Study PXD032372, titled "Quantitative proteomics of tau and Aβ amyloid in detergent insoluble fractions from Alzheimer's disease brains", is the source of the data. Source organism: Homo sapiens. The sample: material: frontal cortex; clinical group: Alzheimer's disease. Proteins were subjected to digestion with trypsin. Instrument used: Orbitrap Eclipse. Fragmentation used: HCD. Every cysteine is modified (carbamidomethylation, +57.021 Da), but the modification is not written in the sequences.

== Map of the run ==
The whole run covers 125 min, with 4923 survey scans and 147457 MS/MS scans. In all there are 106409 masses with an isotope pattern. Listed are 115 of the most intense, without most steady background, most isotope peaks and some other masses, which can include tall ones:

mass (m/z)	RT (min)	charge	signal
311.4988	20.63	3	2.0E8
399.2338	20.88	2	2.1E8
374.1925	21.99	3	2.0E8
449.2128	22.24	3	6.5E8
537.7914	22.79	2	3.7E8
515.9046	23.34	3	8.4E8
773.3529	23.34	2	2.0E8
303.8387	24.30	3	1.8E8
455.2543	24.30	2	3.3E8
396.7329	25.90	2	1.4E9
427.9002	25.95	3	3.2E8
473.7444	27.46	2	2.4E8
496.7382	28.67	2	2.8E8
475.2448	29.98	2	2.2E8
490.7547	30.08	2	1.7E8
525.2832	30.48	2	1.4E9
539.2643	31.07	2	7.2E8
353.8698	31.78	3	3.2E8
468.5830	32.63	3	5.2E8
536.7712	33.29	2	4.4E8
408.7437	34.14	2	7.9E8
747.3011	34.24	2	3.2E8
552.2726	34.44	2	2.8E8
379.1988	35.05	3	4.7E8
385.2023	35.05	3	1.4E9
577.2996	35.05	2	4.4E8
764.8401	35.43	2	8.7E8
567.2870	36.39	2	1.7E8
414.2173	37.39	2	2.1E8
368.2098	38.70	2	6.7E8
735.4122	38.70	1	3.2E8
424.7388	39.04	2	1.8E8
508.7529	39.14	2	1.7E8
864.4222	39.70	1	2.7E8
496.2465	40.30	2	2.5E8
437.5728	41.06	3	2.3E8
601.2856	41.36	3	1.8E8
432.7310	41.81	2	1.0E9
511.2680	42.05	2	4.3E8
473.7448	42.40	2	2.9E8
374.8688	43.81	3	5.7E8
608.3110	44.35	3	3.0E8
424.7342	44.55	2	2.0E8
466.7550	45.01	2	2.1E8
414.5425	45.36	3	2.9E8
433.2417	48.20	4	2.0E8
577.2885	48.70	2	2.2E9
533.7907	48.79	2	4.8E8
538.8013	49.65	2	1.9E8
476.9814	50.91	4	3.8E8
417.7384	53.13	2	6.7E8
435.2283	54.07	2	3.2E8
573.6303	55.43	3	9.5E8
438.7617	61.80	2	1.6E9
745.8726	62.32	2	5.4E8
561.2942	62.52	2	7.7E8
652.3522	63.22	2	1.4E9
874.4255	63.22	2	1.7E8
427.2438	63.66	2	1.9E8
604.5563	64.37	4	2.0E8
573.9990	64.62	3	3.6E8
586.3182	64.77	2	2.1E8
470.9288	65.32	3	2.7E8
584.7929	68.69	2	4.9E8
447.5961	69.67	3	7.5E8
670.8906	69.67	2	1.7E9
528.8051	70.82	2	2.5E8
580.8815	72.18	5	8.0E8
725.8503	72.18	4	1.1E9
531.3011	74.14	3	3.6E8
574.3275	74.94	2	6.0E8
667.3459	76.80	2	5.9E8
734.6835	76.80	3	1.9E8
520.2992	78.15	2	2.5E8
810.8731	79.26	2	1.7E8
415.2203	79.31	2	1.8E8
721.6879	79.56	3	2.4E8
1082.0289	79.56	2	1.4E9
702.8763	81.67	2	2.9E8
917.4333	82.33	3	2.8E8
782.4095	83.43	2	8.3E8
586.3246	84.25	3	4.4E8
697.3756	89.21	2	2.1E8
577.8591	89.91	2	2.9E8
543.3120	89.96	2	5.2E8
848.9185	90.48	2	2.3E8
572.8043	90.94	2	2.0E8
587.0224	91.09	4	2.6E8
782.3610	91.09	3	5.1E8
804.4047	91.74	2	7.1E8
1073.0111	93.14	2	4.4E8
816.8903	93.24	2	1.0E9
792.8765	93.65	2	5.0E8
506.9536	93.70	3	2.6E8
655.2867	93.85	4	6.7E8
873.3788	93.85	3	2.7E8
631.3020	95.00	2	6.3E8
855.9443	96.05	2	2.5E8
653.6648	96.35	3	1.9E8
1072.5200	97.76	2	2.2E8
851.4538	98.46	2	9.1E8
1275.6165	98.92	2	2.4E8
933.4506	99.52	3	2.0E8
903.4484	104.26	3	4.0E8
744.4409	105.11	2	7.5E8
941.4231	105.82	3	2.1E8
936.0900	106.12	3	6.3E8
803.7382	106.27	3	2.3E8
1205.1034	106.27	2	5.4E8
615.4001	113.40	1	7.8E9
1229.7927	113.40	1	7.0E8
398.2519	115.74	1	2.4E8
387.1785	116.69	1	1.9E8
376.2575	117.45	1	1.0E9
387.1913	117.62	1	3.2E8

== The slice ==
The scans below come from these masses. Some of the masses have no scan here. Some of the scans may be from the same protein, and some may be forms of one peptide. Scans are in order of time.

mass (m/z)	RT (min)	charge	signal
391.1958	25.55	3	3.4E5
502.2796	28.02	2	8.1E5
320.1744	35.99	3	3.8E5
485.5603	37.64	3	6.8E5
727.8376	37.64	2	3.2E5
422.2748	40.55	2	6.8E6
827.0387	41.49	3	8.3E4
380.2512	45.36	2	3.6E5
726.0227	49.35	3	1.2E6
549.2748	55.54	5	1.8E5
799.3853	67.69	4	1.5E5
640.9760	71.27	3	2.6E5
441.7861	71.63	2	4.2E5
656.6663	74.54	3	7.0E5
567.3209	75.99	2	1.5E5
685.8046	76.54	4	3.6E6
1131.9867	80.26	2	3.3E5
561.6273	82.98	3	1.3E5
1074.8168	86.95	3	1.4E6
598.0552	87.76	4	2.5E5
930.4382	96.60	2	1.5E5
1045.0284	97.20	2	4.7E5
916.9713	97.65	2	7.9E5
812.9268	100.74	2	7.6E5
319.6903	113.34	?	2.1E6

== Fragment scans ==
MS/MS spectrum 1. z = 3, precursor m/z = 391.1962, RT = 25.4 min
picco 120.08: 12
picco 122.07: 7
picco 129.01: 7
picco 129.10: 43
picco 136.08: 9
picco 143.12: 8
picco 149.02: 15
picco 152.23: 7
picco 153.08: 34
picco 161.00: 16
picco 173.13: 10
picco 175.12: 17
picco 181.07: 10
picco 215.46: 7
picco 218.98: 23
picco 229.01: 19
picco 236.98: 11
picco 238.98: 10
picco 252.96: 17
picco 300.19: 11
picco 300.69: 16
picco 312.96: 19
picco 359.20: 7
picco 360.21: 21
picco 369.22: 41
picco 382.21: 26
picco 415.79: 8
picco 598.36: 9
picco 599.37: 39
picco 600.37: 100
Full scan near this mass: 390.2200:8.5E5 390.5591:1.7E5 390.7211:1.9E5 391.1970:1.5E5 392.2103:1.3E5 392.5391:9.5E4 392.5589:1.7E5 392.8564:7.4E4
Peak annotations: none made
Likeliest peptide: unidentified

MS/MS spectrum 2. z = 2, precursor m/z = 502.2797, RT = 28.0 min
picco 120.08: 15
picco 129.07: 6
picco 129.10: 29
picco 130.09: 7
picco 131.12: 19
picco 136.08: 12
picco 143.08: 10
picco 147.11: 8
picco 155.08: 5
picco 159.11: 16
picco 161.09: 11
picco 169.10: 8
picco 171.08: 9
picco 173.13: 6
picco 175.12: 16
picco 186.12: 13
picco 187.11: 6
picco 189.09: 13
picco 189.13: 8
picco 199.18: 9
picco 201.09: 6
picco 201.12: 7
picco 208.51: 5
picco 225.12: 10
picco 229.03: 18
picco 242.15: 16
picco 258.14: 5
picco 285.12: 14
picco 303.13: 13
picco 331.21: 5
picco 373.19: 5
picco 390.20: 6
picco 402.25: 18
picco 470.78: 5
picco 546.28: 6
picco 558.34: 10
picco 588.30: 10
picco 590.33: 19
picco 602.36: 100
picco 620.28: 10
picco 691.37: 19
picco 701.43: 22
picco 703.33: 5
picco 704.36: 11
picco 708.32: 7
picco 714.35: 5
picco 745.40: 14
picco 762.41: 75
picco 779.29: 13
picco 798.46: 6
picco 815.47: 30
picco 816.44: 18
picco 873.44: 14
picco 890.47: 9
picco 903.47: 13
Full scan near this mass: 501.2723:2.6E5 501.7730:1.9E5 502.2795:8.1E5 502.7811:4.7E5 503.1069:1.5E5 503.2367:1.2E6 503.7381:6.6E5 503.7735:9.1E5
Peak annotations: y1 +R (175.12); y3 +SQ (390.20); y5 +SI (590.33); y6 +T (691.37); y7 +A (762.41); y8 +Q (890.47); b2 +LQ (242.15); y7-NH3(2+) (373.19); y8-NH3 (873.44); b2-NH3 (225.12)
Likeliest peptide: LQATSISQR
Confidence in the match: 99%
Source protein: Rho guanine nucleotide exchange factor TIAM1 (TIAM1, Q13009)

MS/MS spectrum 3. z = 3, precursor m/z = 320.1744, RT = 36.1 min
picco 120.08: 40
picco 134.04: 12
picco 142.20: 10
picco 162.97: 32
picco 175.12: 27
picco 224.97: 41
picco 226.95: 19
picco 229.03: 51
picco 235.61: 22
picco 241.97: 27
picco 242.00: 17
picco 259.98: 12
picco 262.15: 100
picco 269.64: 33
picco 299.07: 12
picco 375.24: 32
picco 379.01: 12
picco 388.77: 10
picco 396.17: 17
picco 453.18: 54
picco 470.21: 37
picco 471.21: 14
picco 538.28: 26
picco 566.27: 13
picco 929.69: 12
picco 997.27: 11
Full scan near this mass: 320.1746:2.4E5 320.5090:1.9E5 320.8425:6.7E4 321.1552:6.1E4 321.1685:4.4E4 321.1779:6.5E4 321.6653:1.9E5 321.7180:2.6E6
Peak annotations: y1 +R (175.12); y2 +S (262.15); y3 +I (375.24); b4 (471.21); b3-H2O (396.17); b4-H2O (453.18); b5-H2O (566.27); imm(F) (120.08)
Likeliest peptide: EFHGIISR
Confidence in the match: 99%
Source protein: Beta-chimaerin (CHN2, P52757)

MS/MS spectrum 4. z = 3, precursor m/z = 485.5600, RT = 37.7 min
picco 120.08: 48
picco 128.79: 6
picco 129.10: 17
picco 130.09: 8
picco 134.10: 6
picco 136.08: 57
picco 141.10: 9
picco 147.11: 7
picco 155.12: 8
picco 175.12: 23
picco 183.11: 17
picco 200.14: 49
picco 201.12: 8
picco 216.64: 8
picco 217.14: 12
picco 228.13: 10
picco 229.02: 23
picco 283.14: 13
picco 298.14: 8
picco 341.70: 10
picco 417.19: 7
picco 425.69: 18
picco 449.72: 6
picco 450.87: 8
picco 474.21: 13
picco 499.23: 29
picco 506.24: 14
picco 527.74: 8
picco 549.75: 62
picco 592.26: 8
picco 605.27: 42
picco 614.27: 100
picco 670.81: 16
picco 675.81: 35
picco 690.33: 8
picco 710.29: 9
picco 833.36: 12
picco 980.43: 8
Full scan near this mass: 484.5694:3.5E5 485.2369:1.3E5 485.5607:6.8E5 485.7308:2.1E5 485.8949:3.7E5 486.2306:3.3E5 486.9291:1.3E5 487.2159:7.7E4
Peak annotations: y1 +R (175.12); y3(2+) +TR (216.64); y6(2+) +CEE (425.69); y7(2+) +F (499.23); y8(2+) +T (549.75); y9(2+) +E (614.27); y10(2+) +L (670.81); b2 +NL (228.13); y6-NH3 (833.36); y6-NH3(2+) (417.19); y7-NH3 (980.43); y9-H2O(2+) (605.27); a2 (200.14); imm(F) (120.08)
Likeliest peptide: NLETFCEETRR
Confidence in the match: 99%
Source protein: Leucine--tRNA ligase, cytoplasmic (LARS1, Q9P2J5)

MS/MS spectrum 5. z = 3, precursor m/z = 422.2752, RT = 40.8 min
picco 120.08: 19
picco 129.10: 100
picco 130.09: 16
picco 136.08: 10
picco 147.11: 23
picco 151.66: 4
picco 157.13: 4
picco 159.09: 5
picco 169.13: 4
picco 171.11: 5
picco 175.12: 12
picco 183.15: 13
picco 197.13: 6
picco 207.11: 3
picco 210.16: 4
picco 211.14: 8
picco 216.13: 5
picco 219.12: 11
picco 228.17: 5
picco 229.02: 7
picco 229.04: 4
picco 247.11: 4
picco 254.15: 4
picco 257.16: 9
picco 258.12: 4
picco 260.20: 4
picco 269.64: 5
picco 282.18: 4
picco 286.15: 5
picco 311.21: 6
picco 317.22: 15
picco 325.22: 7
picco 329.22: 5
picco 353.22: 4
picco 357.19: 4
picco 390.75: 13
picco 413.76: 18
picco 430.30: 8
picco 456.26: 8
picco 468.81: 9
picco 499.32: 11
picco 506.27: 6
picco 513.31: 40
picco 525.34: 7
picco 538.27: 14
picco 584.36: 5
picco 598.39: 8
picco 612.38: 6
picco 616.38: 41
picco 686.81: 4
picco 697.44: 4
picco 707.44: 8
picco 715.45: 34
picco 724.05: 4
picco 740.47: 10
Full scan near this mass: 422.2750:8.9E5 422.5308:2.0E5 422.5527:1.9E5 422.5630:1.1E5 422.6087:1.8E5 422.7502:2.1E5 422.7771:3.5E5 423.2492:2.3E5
Peak annotations: y1 +R (175.12); y4 +PLQ (513.31); y4(2+) (257.16); y5 +V (612.38); y6 +K (740.47); y8(2+) +PV (468.81); b2 +SK (216.13); b3 +L (329.22); b5 +PV (525.34); y2-NH3 (286.15); b3-H2O (311.21)
Likeliest peptide: SKLPVKVPLQR
Confidence in the match: 99%
Source protein: Ankyrin-2 (ANK2, Q01484)
Probable second peptide in the scan: KVWIGIK (2+), giving y1 (147.11); b2 (228.17); y3 (317.22); y4 (430.30); b5 (584.36); b6 (697.44); y6 (715.45)

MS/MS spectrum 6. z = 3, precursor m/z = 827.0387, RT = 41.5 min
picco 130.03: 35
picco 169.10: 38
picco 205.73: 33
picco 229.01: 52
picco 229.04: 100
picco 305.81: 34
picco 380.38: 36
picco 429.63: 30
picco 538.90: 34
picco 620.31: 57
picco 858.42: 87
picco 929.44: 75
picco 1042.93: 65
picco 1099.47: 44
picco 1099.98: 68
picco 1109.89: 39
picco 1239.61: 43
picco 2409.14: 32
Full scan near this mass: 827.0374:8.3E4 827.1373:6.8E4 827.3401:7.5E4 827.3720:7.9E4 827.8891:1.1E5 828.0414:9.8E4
Peak annotations: none made
Likeliest peptide: not identified

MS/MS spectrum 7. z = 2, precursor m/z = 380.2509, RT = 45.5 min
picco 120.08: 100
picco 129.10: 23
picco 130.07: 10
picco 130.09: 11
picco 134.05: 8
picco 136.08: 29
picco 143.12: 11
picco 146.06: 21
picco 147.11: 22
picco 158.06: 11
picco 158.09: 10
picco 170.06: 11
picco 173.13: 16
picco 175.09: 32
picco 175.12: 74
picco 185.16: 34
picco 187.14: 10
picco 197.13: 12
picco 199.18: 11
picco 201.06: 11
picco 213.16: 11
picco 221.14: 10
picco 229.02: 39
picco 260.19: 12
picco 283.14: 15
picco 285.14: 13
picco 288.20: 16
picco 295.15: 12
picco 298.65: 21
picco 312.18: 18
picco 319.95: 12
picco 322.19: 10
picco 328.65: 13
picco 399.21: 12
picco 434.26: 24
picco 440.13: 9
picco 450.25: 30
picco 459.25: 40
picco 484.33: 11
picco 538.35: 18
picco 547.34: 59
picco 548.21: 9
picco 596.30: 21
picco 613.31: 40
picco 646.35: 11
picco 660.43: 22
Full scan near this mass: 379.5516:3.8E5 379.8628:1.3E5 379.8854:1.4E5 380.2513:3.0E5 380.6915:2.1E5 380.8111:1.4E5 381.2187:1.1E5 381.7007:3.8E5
Peak annotations: y1 +K (147.11); y2 +L (260.19); y4 +SS (434.26); y5 +I (547.34); y6 +L (660.43); b2 +VL (213.16); y1-H2O (129.10); y1-NH3 (130.09); a2 (185.16)
Likeliest peptide: VLISSLK
Confidence in the match: 85%
Source protein: Cleavage and polyadenylation specificity factor subunit 7 (CPSF7, Q8N684) (or a close relative)

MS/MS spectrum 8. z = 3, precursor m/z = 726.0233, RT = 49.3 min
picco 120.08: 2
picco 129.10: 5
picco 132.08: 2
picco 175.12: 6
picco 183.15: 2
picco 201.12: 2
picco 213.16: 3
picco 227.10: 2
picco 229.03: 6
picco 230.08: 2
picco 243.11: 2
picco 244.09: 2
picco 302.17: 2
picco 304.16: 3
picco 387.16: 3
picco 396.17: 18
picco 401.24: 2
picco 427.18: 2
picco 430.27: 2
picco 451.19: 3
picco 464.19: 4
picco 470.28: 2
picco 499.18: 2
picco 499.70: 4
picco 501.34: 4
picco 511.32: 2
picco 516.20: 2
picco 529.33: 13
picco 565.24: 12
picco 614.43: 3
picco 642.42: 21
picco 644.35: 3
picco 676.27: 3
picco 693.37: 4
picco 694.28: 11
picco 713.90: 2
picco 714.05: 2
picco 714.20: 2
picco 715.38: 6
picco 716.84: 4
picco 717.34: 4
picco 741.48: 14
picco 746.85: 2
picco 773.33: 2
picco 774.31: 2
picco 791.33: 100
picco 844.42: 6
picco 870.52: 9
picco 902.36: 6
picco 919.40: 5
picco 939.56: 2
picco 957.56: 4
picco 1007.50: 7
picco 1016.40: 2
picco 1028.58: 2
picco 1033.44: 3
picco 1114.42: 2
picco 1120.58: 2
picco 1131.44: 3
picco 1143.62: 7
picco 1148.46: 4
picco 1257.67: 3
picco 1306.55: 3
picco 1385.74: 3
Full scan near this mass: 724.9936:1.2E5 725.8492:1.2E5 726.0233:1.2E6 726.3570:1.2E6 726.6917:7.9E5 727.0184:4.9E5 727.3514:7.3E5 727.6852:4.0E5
Peak annotations: y1 +R (175.12); y2 +E (304.16); y3 +C (464.19); y4 +T (565.24); y5 +E (694.28); y6 +P (791.33); y6(2+) (396.17); y7 +Q (919.40); y8 +N (1033.44); y9 +D (1148.46); b4 (430.27); b5 +V (529.33); b6 +I (642.42); b7 +V (741.48); b8 +E (870.52); b9 +S (957.56); b11 +AD (1143.62); b12 +N (1257.67); b13 +Q (1385.74); b13(2+) (693.37); y5-H2O (676.27); y6-H2O (773.33); y6-NH3 (774.31); y6-H2O(2+) (387.16); y7-NH3 (902.36); y7-H2O(2+) (451.19); y8-NH3 (1016.40); y9-NH3 (1131.44); b5-H2O (511.32); b9-H2O (939.56); b9-H2O(2+) (470.28); a5 (501.34); a6 (614.43); internal SL (201.12); internal LV (213.16); internal PE (227.10); internal DN (230.08); internal NQ (243.11); internal TSL (302.17); internal TSLV (401.24)
Likeliest peptide: KTSLVIVESADNQPETCER
Confidence in the match: 99%
Source protein: Ankyrin-2 (ANK2, Q01484)

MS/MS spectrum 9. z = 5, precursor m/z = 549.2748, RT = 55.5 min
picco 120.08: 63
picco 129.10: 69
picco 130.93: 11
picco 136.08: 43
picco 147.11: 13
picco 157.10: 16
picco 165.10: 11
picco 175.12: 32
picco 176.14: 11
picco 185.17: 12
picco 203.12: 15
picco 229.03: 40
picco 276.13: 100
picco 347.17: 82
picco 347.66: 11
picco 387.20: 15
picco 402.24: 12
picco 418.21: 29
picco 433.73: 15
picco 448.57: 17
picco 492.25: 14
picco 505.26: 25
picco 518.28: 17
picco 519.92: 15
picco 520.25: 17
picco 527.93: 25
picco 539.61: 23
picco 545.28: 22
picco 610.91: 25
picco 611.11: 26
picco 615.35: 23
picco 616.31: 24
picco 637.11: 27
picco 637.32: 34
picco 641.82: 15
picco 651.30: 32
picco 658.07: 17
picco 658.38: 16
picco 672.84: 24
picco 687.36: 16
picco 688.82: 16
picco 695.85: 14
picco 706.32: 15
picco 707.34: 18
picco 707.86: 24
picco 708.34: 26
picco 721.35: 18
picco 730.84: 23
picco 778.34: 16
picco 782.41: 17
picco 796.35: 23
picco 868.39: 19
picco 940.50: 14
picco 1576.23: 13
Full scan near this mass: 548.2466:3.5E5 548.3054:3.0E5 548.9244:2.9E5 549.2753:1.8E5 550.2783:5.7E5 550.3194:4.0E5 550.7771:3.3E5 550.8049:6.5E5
Peak annotations: none made
Likeliest peptide: unassigned

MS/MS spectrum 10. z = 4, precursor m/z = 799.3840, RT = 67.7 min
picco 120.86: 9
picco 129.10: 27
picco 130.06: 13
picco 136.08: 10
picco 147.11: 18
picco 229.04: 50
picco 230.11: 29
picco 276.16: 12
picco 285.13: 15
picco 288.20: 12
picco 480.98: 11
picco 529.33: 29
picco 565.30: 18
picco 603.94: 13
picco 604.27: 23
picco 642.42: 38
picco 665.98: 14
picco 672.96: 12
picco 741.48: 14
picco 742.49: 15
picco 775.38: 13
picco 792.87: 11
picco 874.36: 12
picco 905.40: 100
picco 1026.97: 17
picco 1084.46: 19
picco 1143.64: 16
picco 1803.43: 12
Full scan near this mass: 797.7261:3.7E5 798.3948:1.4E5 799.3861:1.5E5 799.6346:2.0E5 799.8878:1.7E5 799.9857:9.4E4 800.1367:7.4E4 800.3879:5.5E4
Relative to scan 8, the neutral mass is about 1018.46 Da heavier. Recurring here: scan 8's b5, b6, b7 and b11. Moved by the same mass, divided by the ion's charge: that scan's y6(2+) to 905.40 (y15(2+) here).
Peak annotations: y1 +K (147.11); y2 +E (276.16); y5 +AAF (565.30); y15(2+) (905.40); y15(3+) (603.94); b5 (529.33); b6 +I (642.42); b7 +V (741.48); b11 (1143.64); y1-H2O (129.10); y15(3+)+i (604.27)
Likeliest peptide: KTSLVIVESADNQPETCERLDEDAAFEK
Confidence in the match: 90%
Source protein: Ankyrin-2 (ANK2, Q01484)

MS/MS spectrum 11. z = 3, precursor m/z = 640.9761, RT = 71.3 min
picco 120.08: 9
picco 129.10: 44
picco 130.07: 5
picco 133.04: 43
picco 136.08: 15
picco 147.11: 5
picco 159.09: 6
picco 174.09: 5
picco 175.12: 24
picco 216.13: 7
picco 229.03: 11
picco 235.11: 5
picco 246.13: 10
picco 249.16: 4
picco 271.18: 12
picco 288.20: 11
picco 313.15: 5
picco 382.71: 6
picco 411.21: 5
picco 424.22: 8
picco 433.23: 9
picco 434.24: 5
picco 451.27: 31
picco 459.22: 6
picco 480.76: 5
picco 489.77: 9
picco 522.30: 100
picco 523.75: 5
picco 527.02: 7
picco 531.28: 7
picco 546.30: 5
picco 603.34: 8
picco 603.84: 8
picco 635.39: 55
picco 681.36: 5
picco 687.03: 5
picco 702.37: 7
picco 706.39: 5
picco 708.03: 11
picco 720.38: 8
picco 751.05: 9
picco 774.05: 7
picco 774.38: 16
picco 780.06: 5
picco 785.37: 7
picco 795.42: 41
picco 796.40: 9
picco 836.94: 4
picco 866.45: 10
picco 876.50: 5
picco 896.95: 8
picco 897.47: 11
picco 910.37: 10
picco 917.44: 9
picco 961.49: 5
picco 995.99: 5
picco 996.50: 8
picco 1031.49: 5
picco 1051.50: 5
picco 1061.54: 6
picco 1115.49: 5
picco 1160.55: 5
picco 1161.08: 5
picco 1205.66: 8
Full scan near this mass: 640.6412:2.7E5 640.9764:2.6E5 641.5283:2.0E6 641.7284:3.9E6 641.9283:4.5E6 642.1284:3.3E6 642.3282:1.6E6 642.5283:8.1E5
Peak annotations: none made
Likeliest peptide: none found
Seems to contain ions of: NSKPVHTTILNPHIHLM[Oxidation]GDESACIAYIR (5+), giving y1 (175.12); y2 (288.20); y3 (451.27); y4 (522.30); y5 (635.39); y6 (795.42); y7 (866.45); b11 (1205.66)

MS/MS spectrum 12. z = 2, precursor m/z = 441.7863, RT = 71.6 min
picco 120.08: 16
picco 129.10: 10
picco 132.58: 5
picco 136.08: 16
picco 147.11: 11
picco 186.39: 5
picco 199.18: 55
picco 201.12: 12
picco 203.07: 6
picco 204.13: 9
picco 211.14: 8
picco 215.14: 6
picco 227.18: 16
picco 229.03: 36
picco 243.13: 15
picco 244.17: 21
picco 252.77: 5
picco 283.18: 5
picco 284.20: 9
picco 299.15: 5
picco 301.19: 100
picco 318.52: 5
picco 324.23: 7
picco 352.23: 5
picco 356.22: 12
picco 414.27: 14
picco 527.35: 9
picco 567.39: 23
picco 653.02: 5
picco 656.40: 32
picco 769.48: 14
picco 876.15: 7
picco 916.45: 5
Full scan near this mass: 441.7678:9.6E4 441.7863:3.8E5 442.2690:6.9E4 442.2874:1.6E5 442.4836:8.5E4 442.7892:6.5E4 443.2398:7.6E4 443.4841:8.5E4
Peak annotations: y1 +K (147.11); y2 +G (204.13); y3 +P (301.19); y4 +L (414.27); y5 +L (527.35); y6 +E (656.40); y7 +L (769.48); b2 +LL (227.18); b3 +E (356.22); y1-H2O (129.10); y3-H2O (283.18); a2 (199.18); internal LP (211.14); internal LE-CO (215.14); internal LE (243.13); internal LLP (324.23)
Likeliest peptide: LLELLPGK
Confidence in the match: 99%
Source protein: Cleavage and polyadenylation specificity factor subunit 7 (CPSF7, Q8N684)

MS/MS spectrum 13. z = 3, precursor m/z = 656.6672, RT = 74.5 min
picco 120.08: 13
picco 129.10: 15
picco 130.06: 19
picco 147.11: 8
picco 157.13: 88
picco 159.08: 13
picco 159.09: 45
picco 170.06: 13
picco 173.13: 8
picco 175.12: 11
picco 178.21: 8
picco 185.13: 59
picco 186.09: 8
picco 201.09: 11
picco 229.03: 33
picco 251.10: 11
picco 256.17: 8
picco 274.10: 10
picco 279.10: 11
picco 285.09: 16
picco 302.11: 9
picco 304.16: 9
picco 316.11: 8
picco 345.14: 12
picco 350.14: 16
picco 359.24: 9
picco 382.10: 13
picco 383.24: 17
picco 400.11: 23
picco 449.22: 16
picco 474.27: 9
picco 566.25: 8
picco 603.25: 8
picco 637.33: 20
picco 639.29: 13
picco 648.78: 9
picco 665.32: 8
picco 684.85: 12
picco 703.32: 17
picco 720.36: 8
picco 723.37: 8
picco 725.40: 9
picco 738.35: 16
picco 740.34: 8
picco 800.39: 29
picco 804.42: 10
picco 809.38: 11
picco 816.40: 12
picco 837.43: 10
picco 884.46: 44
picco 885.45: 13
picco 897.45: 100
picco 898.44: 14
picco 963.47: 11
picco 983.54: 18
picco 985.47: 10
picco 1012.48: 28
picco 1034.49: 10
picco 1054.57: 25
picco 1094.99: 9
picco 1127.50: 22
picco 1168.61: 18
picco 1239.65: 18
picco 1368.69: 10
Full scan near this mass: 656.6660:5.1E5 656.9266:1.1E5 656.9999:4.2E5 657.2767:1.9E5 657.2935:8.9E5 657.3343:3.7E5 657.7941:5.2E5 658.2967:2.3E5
Peak annotations: y1 +K (147.11); y3 +HV (383.24); y7 (884.46); y8 +V (983.54); y9 +A (1054.57); y10 +N (1168.61); y11 +A (1239.65); y12 +E (1368.69); y12(2+) (684.85); y13(2+) +A (720.36); b2 +AL (185.13); b3 +A (256.17); b9 (800.39); b11 +NA (985.47); y1-H2O (129.10); a2 (157.13); internal SAD (274.10); internal DAE (316.11); internal ASAD (345.14)
Likeliest peptide: ALASADAEANAVCEIVHVK
Confidence in the match: 99%
Source protein: Rho guanine nucleotide exchange factor TIAM1 (TIAM1, Q13009)
Probable second peptide in the scan: DYAFIHFDER (2+), giving y1 (175.12); b2 (279.10); y2 (304.16); b3 (350.14); y4 (566.25); y5 (703.32); y6 (816.40); y7 (963.47)

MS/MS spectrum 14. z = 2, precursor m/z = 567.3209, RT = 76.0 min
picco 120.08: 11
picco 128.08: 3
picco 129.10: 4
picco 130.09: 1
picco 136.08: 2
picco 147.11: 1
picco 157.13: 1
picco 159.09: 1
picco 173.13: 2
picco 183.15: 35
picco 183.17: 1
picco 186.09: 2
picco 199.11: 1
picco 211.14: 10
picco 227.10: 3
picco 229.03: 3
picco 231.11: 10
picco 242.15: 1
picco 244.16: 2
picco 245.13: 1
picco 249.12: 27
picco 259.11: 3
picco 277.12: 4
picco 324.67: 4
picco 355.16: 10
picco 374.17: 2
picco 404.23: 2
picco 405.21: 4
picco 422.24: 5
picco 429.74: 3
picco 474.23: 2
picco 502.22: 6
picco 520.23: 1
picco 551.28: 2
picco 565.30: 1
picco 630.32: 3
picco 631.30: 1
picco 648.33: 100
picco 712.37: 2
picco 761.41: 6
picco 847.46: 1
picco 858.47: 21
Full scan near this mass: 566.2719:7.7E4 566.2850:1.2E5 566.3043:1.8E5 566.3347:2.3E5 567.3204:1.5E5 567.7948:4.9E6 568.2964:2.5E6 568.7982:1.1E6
Peak annotations: y4 (520.23); y5 +K (648.33); y5(2+) (324.67); y6 +L (761.41); b7 (858.47); b7(2+) (429.74); y3-NH3 (374.17); y4-H2O (502.22); y5-H2O (630.32); y5-NH3 (631.30); internal LM (245.13)
Likeliest peptide: KLMLKEDTR
Confidence in the match: 90%
Source protein: Uncharacterized protein C3orf20 (C3orf20, Q8ND61)

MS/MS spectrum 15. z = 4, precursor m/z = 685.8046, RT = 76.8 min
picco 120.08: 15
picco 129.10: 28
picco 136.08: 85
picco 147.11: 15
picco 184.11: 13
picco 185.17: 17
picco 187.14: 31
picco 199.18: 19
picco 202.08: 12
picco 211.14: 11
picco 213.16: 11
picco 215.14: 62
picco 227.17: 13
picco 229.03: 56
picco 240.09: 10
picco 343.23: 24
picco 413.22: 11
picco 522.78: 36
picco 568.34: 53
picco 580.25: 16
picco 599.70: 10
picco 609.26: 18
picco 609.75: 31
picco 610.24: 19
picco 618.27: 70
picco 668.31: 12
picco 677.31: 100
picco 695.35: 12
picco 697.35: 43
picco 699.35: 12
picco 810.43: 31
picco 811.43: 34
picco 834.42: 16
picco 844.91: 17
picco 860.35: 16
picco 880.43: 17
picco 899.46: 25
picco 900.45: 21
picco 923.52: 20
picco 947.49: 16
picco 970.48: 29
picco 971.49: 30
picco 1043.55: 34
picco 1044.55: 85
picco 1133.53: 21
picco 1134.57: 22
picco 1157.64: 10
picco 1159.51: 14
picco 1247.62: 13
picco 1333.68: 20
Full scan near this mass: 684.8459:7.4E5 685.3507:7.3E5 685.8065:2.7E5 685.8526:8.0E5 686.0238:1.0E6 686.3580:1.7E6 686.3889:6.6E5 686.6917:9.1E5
Peak annotations: none made
Likeliest peptide: unidentified
Seems to contain ions of: DLKPENILYADDTPGAPVK (3+), giving y1 (147.11); y3 (343.23); y6 (568.34); b6 (697.35); b7 (810.43); b8 (923.52); y10 (970.48)

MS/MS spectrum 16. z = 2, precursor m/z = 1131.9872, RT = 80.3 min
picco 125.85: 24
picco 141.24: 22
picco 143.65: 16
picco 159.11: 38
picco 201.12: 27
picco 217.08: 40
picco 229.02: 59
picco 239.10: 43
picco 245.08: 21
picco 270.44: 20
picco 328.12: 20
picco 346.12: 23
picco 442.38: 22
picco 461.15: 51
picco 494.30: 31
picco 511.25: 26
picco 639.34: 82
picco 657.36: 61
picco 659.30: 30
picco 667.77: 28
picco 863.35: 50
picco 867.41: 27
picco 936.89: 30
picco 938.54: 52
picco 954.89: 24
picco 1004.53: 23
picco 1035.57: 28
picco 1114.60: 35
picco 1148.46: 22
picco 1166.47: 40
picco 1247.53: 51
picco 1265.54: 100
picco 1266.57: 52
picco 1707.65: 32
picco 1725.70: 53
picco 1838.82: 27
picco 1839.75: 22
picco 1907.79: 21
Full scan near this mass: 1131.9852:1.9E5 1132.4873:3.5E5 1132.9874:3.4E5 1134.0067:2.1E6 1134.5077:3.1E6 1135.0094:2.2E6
Peak annotations: y2 +GY (239.10); b2 +ES (217.08); b3 +E (346.12); b10 (1166.47); b11 +V (1265.54); b15 (1725.70); b15(2+) (863.35); b3-H2O (328.12); b10-H2O (1148.46); b11-H2O (1247.53); b15-H2O (1707.65); b17-H2O (1907.79); internal SEED (461.15); internal PPIVS (494.30)
Likeliest peptide: ESETCDHPPIVSEEDISVGY
Confidence in the match: 90%
Source protein: Ankyrin-2 (ANK2, Q01484)

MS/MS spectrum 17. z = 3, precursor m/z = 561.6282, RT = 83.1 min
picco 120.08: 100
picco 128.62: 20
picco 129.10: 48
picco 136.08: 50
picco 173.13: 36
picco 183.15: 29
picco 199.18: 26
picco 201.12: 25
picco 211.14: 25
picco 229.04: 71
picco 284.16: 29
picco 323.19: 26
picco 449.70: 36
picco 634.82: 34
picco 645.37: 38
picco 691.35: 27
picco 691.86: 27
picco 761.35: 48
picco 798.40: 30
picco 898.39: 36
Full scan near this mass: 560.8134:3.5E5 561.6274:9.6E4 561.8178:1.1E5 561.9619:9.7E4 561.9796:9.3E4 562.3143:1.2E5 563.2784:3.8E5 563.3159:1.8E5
Peak annotations: none made
Likeliest peptide: not identified

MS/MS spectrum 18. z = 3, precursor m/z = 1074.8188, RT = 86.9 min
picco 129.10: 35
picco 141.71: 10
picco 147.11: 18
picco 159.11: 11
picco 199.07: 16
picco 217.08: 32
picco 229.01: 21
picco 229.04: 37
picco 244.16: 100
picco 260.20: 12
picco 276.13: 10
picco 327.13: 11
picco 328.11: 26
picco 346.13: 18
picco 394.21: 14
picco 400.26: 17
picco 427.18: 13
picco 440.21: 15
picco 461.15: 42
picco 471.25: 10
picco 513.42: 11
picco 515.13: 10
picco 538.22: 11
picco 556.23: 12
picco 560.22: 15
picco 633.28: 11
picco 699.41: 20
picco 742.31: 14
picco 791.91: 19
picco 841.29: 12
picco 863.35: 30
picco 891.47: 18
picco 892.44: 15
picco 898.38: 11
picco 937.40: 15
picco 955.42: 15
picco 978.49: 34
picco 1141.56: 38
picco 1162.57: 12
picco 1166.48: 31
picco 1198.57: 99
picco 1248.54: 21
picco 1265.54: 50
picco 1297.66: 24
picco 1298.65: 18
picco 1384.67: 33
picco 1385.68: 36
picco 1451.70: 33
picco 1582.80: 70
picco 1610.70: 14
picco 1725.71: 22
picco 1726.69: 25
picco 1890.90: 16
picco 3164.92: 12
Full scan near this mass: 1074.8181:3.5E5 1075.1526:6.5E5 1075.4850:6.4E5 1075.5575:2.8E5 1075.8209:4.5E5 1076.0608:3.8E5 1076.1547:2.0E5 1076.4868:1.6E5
Relative to scan 16, the neutral mass is about 959.47 Da heavier. Shared peaks include scan 16's b2, b3, b10, b11, b15 and b15(2+). Shifted by that mass: scan 16's y2 to 1198.57 (y11 here).
Peak annotations: y1 +K (147.11); y2 +P (244.16); y4 +GV (400.26); y8 (891.47); y9 +S (978.49); y10 +Y (1141.56); y11 +G (1198.57); y12 +V (1297.66); y13 +S (1384.67); b2 +ES (217.08); b3 +E (346.13); b10 (1166.48); b11 +V (1265.54); b11(2+) (633.28); b15 (1725.71); b15(2+) (863.35); y1-H2O (129.10); b2-H2O (199.07); b3-H2O (328.11); b7-H2O (841.29); internal FQ (276.13); internal SEED (461.15); y13+i (1385.68)
Likeliest peptide: ESETCDHPPIVSEEDISVGYSTFQDGVPK
Confidence in the match: 99%
Source protein: Ankyrin-2 (ANK2, Q01484)

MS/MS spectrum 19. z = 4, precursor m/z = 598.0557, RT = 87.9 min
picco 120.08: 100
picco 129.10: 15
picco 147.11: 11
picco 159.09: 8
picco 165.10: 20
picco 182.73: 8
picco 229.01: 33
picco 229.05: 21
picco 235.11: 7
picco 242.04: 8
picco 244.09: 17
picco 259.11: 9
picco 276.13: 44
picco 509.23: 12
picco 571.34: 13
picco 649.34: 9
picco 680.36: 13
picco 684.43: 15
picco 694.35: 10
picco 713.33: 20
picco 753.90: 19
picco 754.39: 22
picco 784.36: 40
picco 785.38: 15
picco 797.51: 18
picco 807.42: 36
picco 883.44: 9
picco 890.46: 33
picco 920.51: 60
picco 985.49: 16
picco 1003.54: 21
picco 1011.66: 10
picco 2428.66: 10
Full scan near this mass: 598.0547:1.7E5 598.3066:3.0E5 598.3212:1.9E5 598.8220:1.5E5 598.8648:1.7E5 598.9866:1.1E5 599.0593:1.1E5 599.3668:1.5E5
Peak annotations: y1 +K (147.11); y8 (890.46); y9 +I (1003.54); y12(2+) +DQL (680.36); y13(2+) +F (753.90); b4 (509.23); b6 +FG (713.33); b7 +A (784.36); b8 +V (883.44); y1-H2O (129.10); internal FGA (276.13); imm(F) (120.08)
Likeliest peptide: IHEEFGAVFDQLIAEQTGEKK
Confidence in the match: 90%
Source protein: Rho guanine nucleotide exchange factor TIAM1 (TIAM1, Q13009)

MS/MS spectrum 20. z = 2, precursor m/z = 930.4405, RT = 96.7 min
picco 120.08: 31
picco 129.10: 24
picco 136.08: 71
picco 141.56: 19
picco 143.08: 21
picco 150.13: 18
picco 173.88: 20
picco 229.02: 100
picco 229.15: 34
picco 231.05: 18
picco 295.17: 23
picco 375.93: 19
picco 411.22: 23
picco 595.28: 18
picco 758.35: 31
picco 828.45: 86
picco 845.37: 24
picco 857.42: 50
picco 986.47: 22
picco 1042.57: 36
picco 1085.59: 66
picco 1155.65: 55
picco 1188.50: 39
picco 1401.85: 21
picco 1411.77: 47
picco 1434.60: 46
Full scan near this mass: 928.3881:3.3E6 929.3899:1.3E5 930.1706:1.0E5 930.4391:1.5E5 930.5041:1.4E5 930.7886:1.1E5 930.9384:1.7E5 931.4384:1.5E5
Peak annotations: y2 +LY (295.17); b5 (595.28); b6 +Y (758.35); b7 +V (857.42); b8 +E (986.47); b10 +SD (1188.50); b12-H2O (1434.60); imm(Y) (136.08)
Likeliest peptide: HTLDQYVESDYTLLY
Confidence in the match: 90%
Source protein: Rho GTPase-activating protein 1 (ARHGAP1, Q07960)

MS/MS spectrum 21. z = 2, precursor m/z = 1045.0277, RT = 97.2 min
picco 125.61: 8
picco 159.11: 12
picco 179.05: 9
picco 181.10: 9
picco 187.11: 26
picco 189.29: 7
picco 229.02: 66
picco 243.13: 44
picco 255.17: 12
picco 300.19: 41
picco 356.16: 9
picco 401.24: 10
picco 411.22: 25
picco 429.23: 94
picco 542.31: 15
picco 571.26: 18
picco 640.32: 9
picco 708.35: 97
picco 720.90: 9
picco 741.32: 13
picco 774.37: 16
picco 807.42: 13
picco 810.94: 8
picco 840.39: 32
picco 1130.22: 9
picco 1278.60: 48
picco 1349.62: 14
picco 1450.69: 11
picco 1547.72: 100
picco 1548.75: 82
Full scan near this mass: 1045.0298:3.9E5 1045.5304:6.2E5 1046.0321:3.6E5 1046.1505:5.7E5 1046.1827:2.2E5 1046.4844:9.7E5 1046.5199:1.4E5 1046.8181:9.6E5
Peak annotations: y6 (708.35); y7 +V (807.42); y11 (1278.60); y12 +A (1349.62); y13 +T (1450.69); y14 +P (1547.72); y14(2+) (774.37); b2 +SV (187.11); b3 +I (300.19); b4 +E (429.23); b5 +I (542.31); b4-H2O (411.22); a2 (159.11); internal IE (243.13); internal PMENV (571.26)
Likeliest peptide: SVIEIPTAPMENVPFTESK
Confidence in the match: 99%
Source protein: Ankyrin-2 (ANK2, Q01484)

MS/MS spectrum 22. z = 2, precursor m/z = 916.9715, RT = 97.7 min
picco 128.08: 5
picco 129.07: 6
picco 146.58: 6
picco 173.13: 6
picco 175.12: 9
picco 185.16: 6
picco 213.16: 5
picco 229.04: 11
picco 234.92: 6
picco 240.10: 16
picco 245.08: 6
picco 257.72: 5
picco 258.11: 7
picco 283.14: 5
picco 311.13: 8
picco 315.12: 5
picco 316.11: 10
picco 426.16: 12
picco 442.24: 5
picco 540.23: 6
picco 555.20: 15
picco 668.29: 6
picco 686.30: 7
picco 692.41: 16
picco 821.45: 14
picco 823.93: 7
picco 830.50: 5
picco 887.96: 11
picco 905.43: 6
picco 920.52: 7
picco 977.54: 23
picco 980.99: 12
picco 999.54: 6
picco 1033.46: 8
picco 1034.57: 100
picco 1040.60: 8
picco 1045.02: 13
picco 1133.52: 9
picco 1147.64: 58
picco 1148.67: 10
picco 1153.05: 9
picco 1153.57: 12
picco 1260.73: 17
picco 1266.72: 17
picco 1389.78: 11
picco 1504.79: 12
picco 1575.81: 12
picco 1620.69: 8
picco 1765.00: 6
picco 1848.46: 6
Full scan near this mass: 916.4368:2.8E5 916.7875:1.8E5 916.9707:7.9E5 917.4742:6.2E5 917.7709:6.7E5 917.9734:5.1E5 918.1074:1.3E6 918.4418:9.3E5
Peak annotations: y1 +R (175.12); y6 (692.41); y7 +E (821.45); y8 +V (920.52); y9 +G (977.54); y10 +G (1034.57); y11 +L (1147.64); y12 +L (1260.73); y13 +E (1389.78); y14 +D (1504.79); y15 +A (1575.81); b2 +EQ (258.11); b6 (686.30); b2-H2O (240.10); b3-H2O (311.13); b4-H2O (426.16); b5-H2O (555.20); b6-H2O (668.29); internal GA (129.07); internal DE (245.08); internal ADE (316.11)
Likeliest peptide: EQADELLGGVEGAYILR
Confidence in the match: 99%
Source protein: Beta-chimaerin (CHN2, P52757)

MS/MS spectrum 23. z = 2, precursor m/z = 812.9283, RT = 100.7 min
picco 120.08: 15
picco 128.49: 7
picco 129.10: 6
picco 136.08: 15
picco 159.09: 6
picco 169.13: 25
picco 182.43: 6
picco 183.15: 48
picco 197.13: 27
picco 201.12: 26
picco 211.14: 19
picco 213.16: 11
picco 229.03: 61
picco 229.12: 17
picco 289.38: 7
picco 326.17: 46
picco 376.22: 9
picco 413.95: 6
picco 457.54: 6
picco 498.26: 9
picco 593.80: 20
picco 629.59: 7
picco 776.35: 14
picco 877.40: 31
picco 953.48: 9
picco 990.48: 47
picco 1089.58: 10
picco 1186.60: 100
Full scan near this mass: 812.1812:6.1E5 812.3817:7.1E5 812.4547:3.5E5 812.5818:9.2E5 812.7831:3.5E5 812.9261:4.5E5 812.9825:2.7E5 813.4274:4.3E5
Peak annotations: y4 (498.26); y6 +YD (776.35); y7 +T (877.40); y8 +I (990.48); y10 +PV (1186.60); y10(2+) (593.80); b2 +DL (229.12); b3 +P (326.17); y1-H2O (129.10); a2 (201.12); internal PV-CO (169.13); internal LP-CO (183.15); internal PV (197.13); internal LP (211.14); internal VI (213.16); imm(Y) (136.08)
Likeliest peptide: DLPIPVITYDTYSK
Confidence in the match: 99%
Source protein: Beta-chimaerin (CHN2, P52757)

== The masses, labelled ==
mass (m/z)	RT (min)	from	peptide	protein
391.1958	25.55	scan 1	unlabelled	-
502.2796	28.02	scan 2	LQATSISQR	TIAM1
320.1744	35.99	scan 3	EFHGIISR	CHN2
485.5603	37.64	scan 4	NLETFCEETRR	LARS1
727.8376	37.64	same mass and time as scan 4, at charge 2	NLETFCEETRR	LARS1
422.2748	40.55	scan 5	SKLPVKVPLQR	ANK2
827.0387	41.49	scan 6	unlabelled	-
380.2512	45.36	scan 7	VLISSLK	CPSF7 (or a close relative)
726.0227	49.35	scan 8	KTSLVIVESADNQPETCER	ANK2
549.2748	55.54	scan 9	unlabelled	-
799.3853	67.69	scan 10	KTSLVIVESADNQPETCERLDEDAAFEK	ANK2
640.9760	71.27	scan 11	unlabelled	-
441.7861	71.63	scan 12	LLELLPGK	CPSF7
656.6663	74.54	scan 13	ALASADAEANAVCEIVHVK	TIAM1
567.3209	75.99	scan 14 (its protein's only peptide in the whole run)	KLMLKEDTR	C3orf20 (rests on one peptide)
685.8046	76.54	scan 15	unlabelled	-
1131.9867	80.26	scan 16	ESETCDHPPIVSEEDISVGY	ANK2
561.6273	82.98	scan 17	unlabelled	-
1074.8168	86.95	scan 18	ESETCDHPPIVSEEDISVGYSTFQDGVPK	ANK2
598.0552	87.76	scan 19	IHEEFGAVFDQLIAEQTGEKK	TIAM1
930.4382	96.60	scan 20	HTLDQYVESDYTLLY	ARHGAP1
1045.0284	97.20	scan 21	SVIEIPTAPMENVPFTESK	ANK2
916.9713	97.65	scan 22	EQADELLGGVEGAYILR	CHN2
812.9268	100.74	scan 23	DLPIPVITYDTYSK	CHN2
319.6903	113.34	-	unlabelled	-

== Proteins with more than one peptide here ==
- Scans 2, 13 and 19: 3 peptides of Rho guanine nucleotide exchange factor TIAM1 (TIAM1, Q13009). These scans cover residues 1237-1257, 1344-1362 and 1528-1536 of its 1591 residues.
- Scans 3, 22 and 23: 3 peptides of Beta-chimaerin (CHN2, P52757). These scans cover residues 59-83 and 358-371 of its 468 residues.
- Scans 5, 8, 10, 16, 18 and 21: 6 peptides of Ankyrin-2 (ANK2, Q01484). These scans cover residues 3283-3301, 3346-3356, 3702-3730 and 3843-3870 of its 3957 residues.
- Scans 7 and 12: 2 peptides of Cleavage and polyadenylation specificity factor subunit 7 (CPSF7, Q8N684). These scans cover residues 141-148 and 391-397 of its 471 residues. 1 of the peptides could also come from a close relative.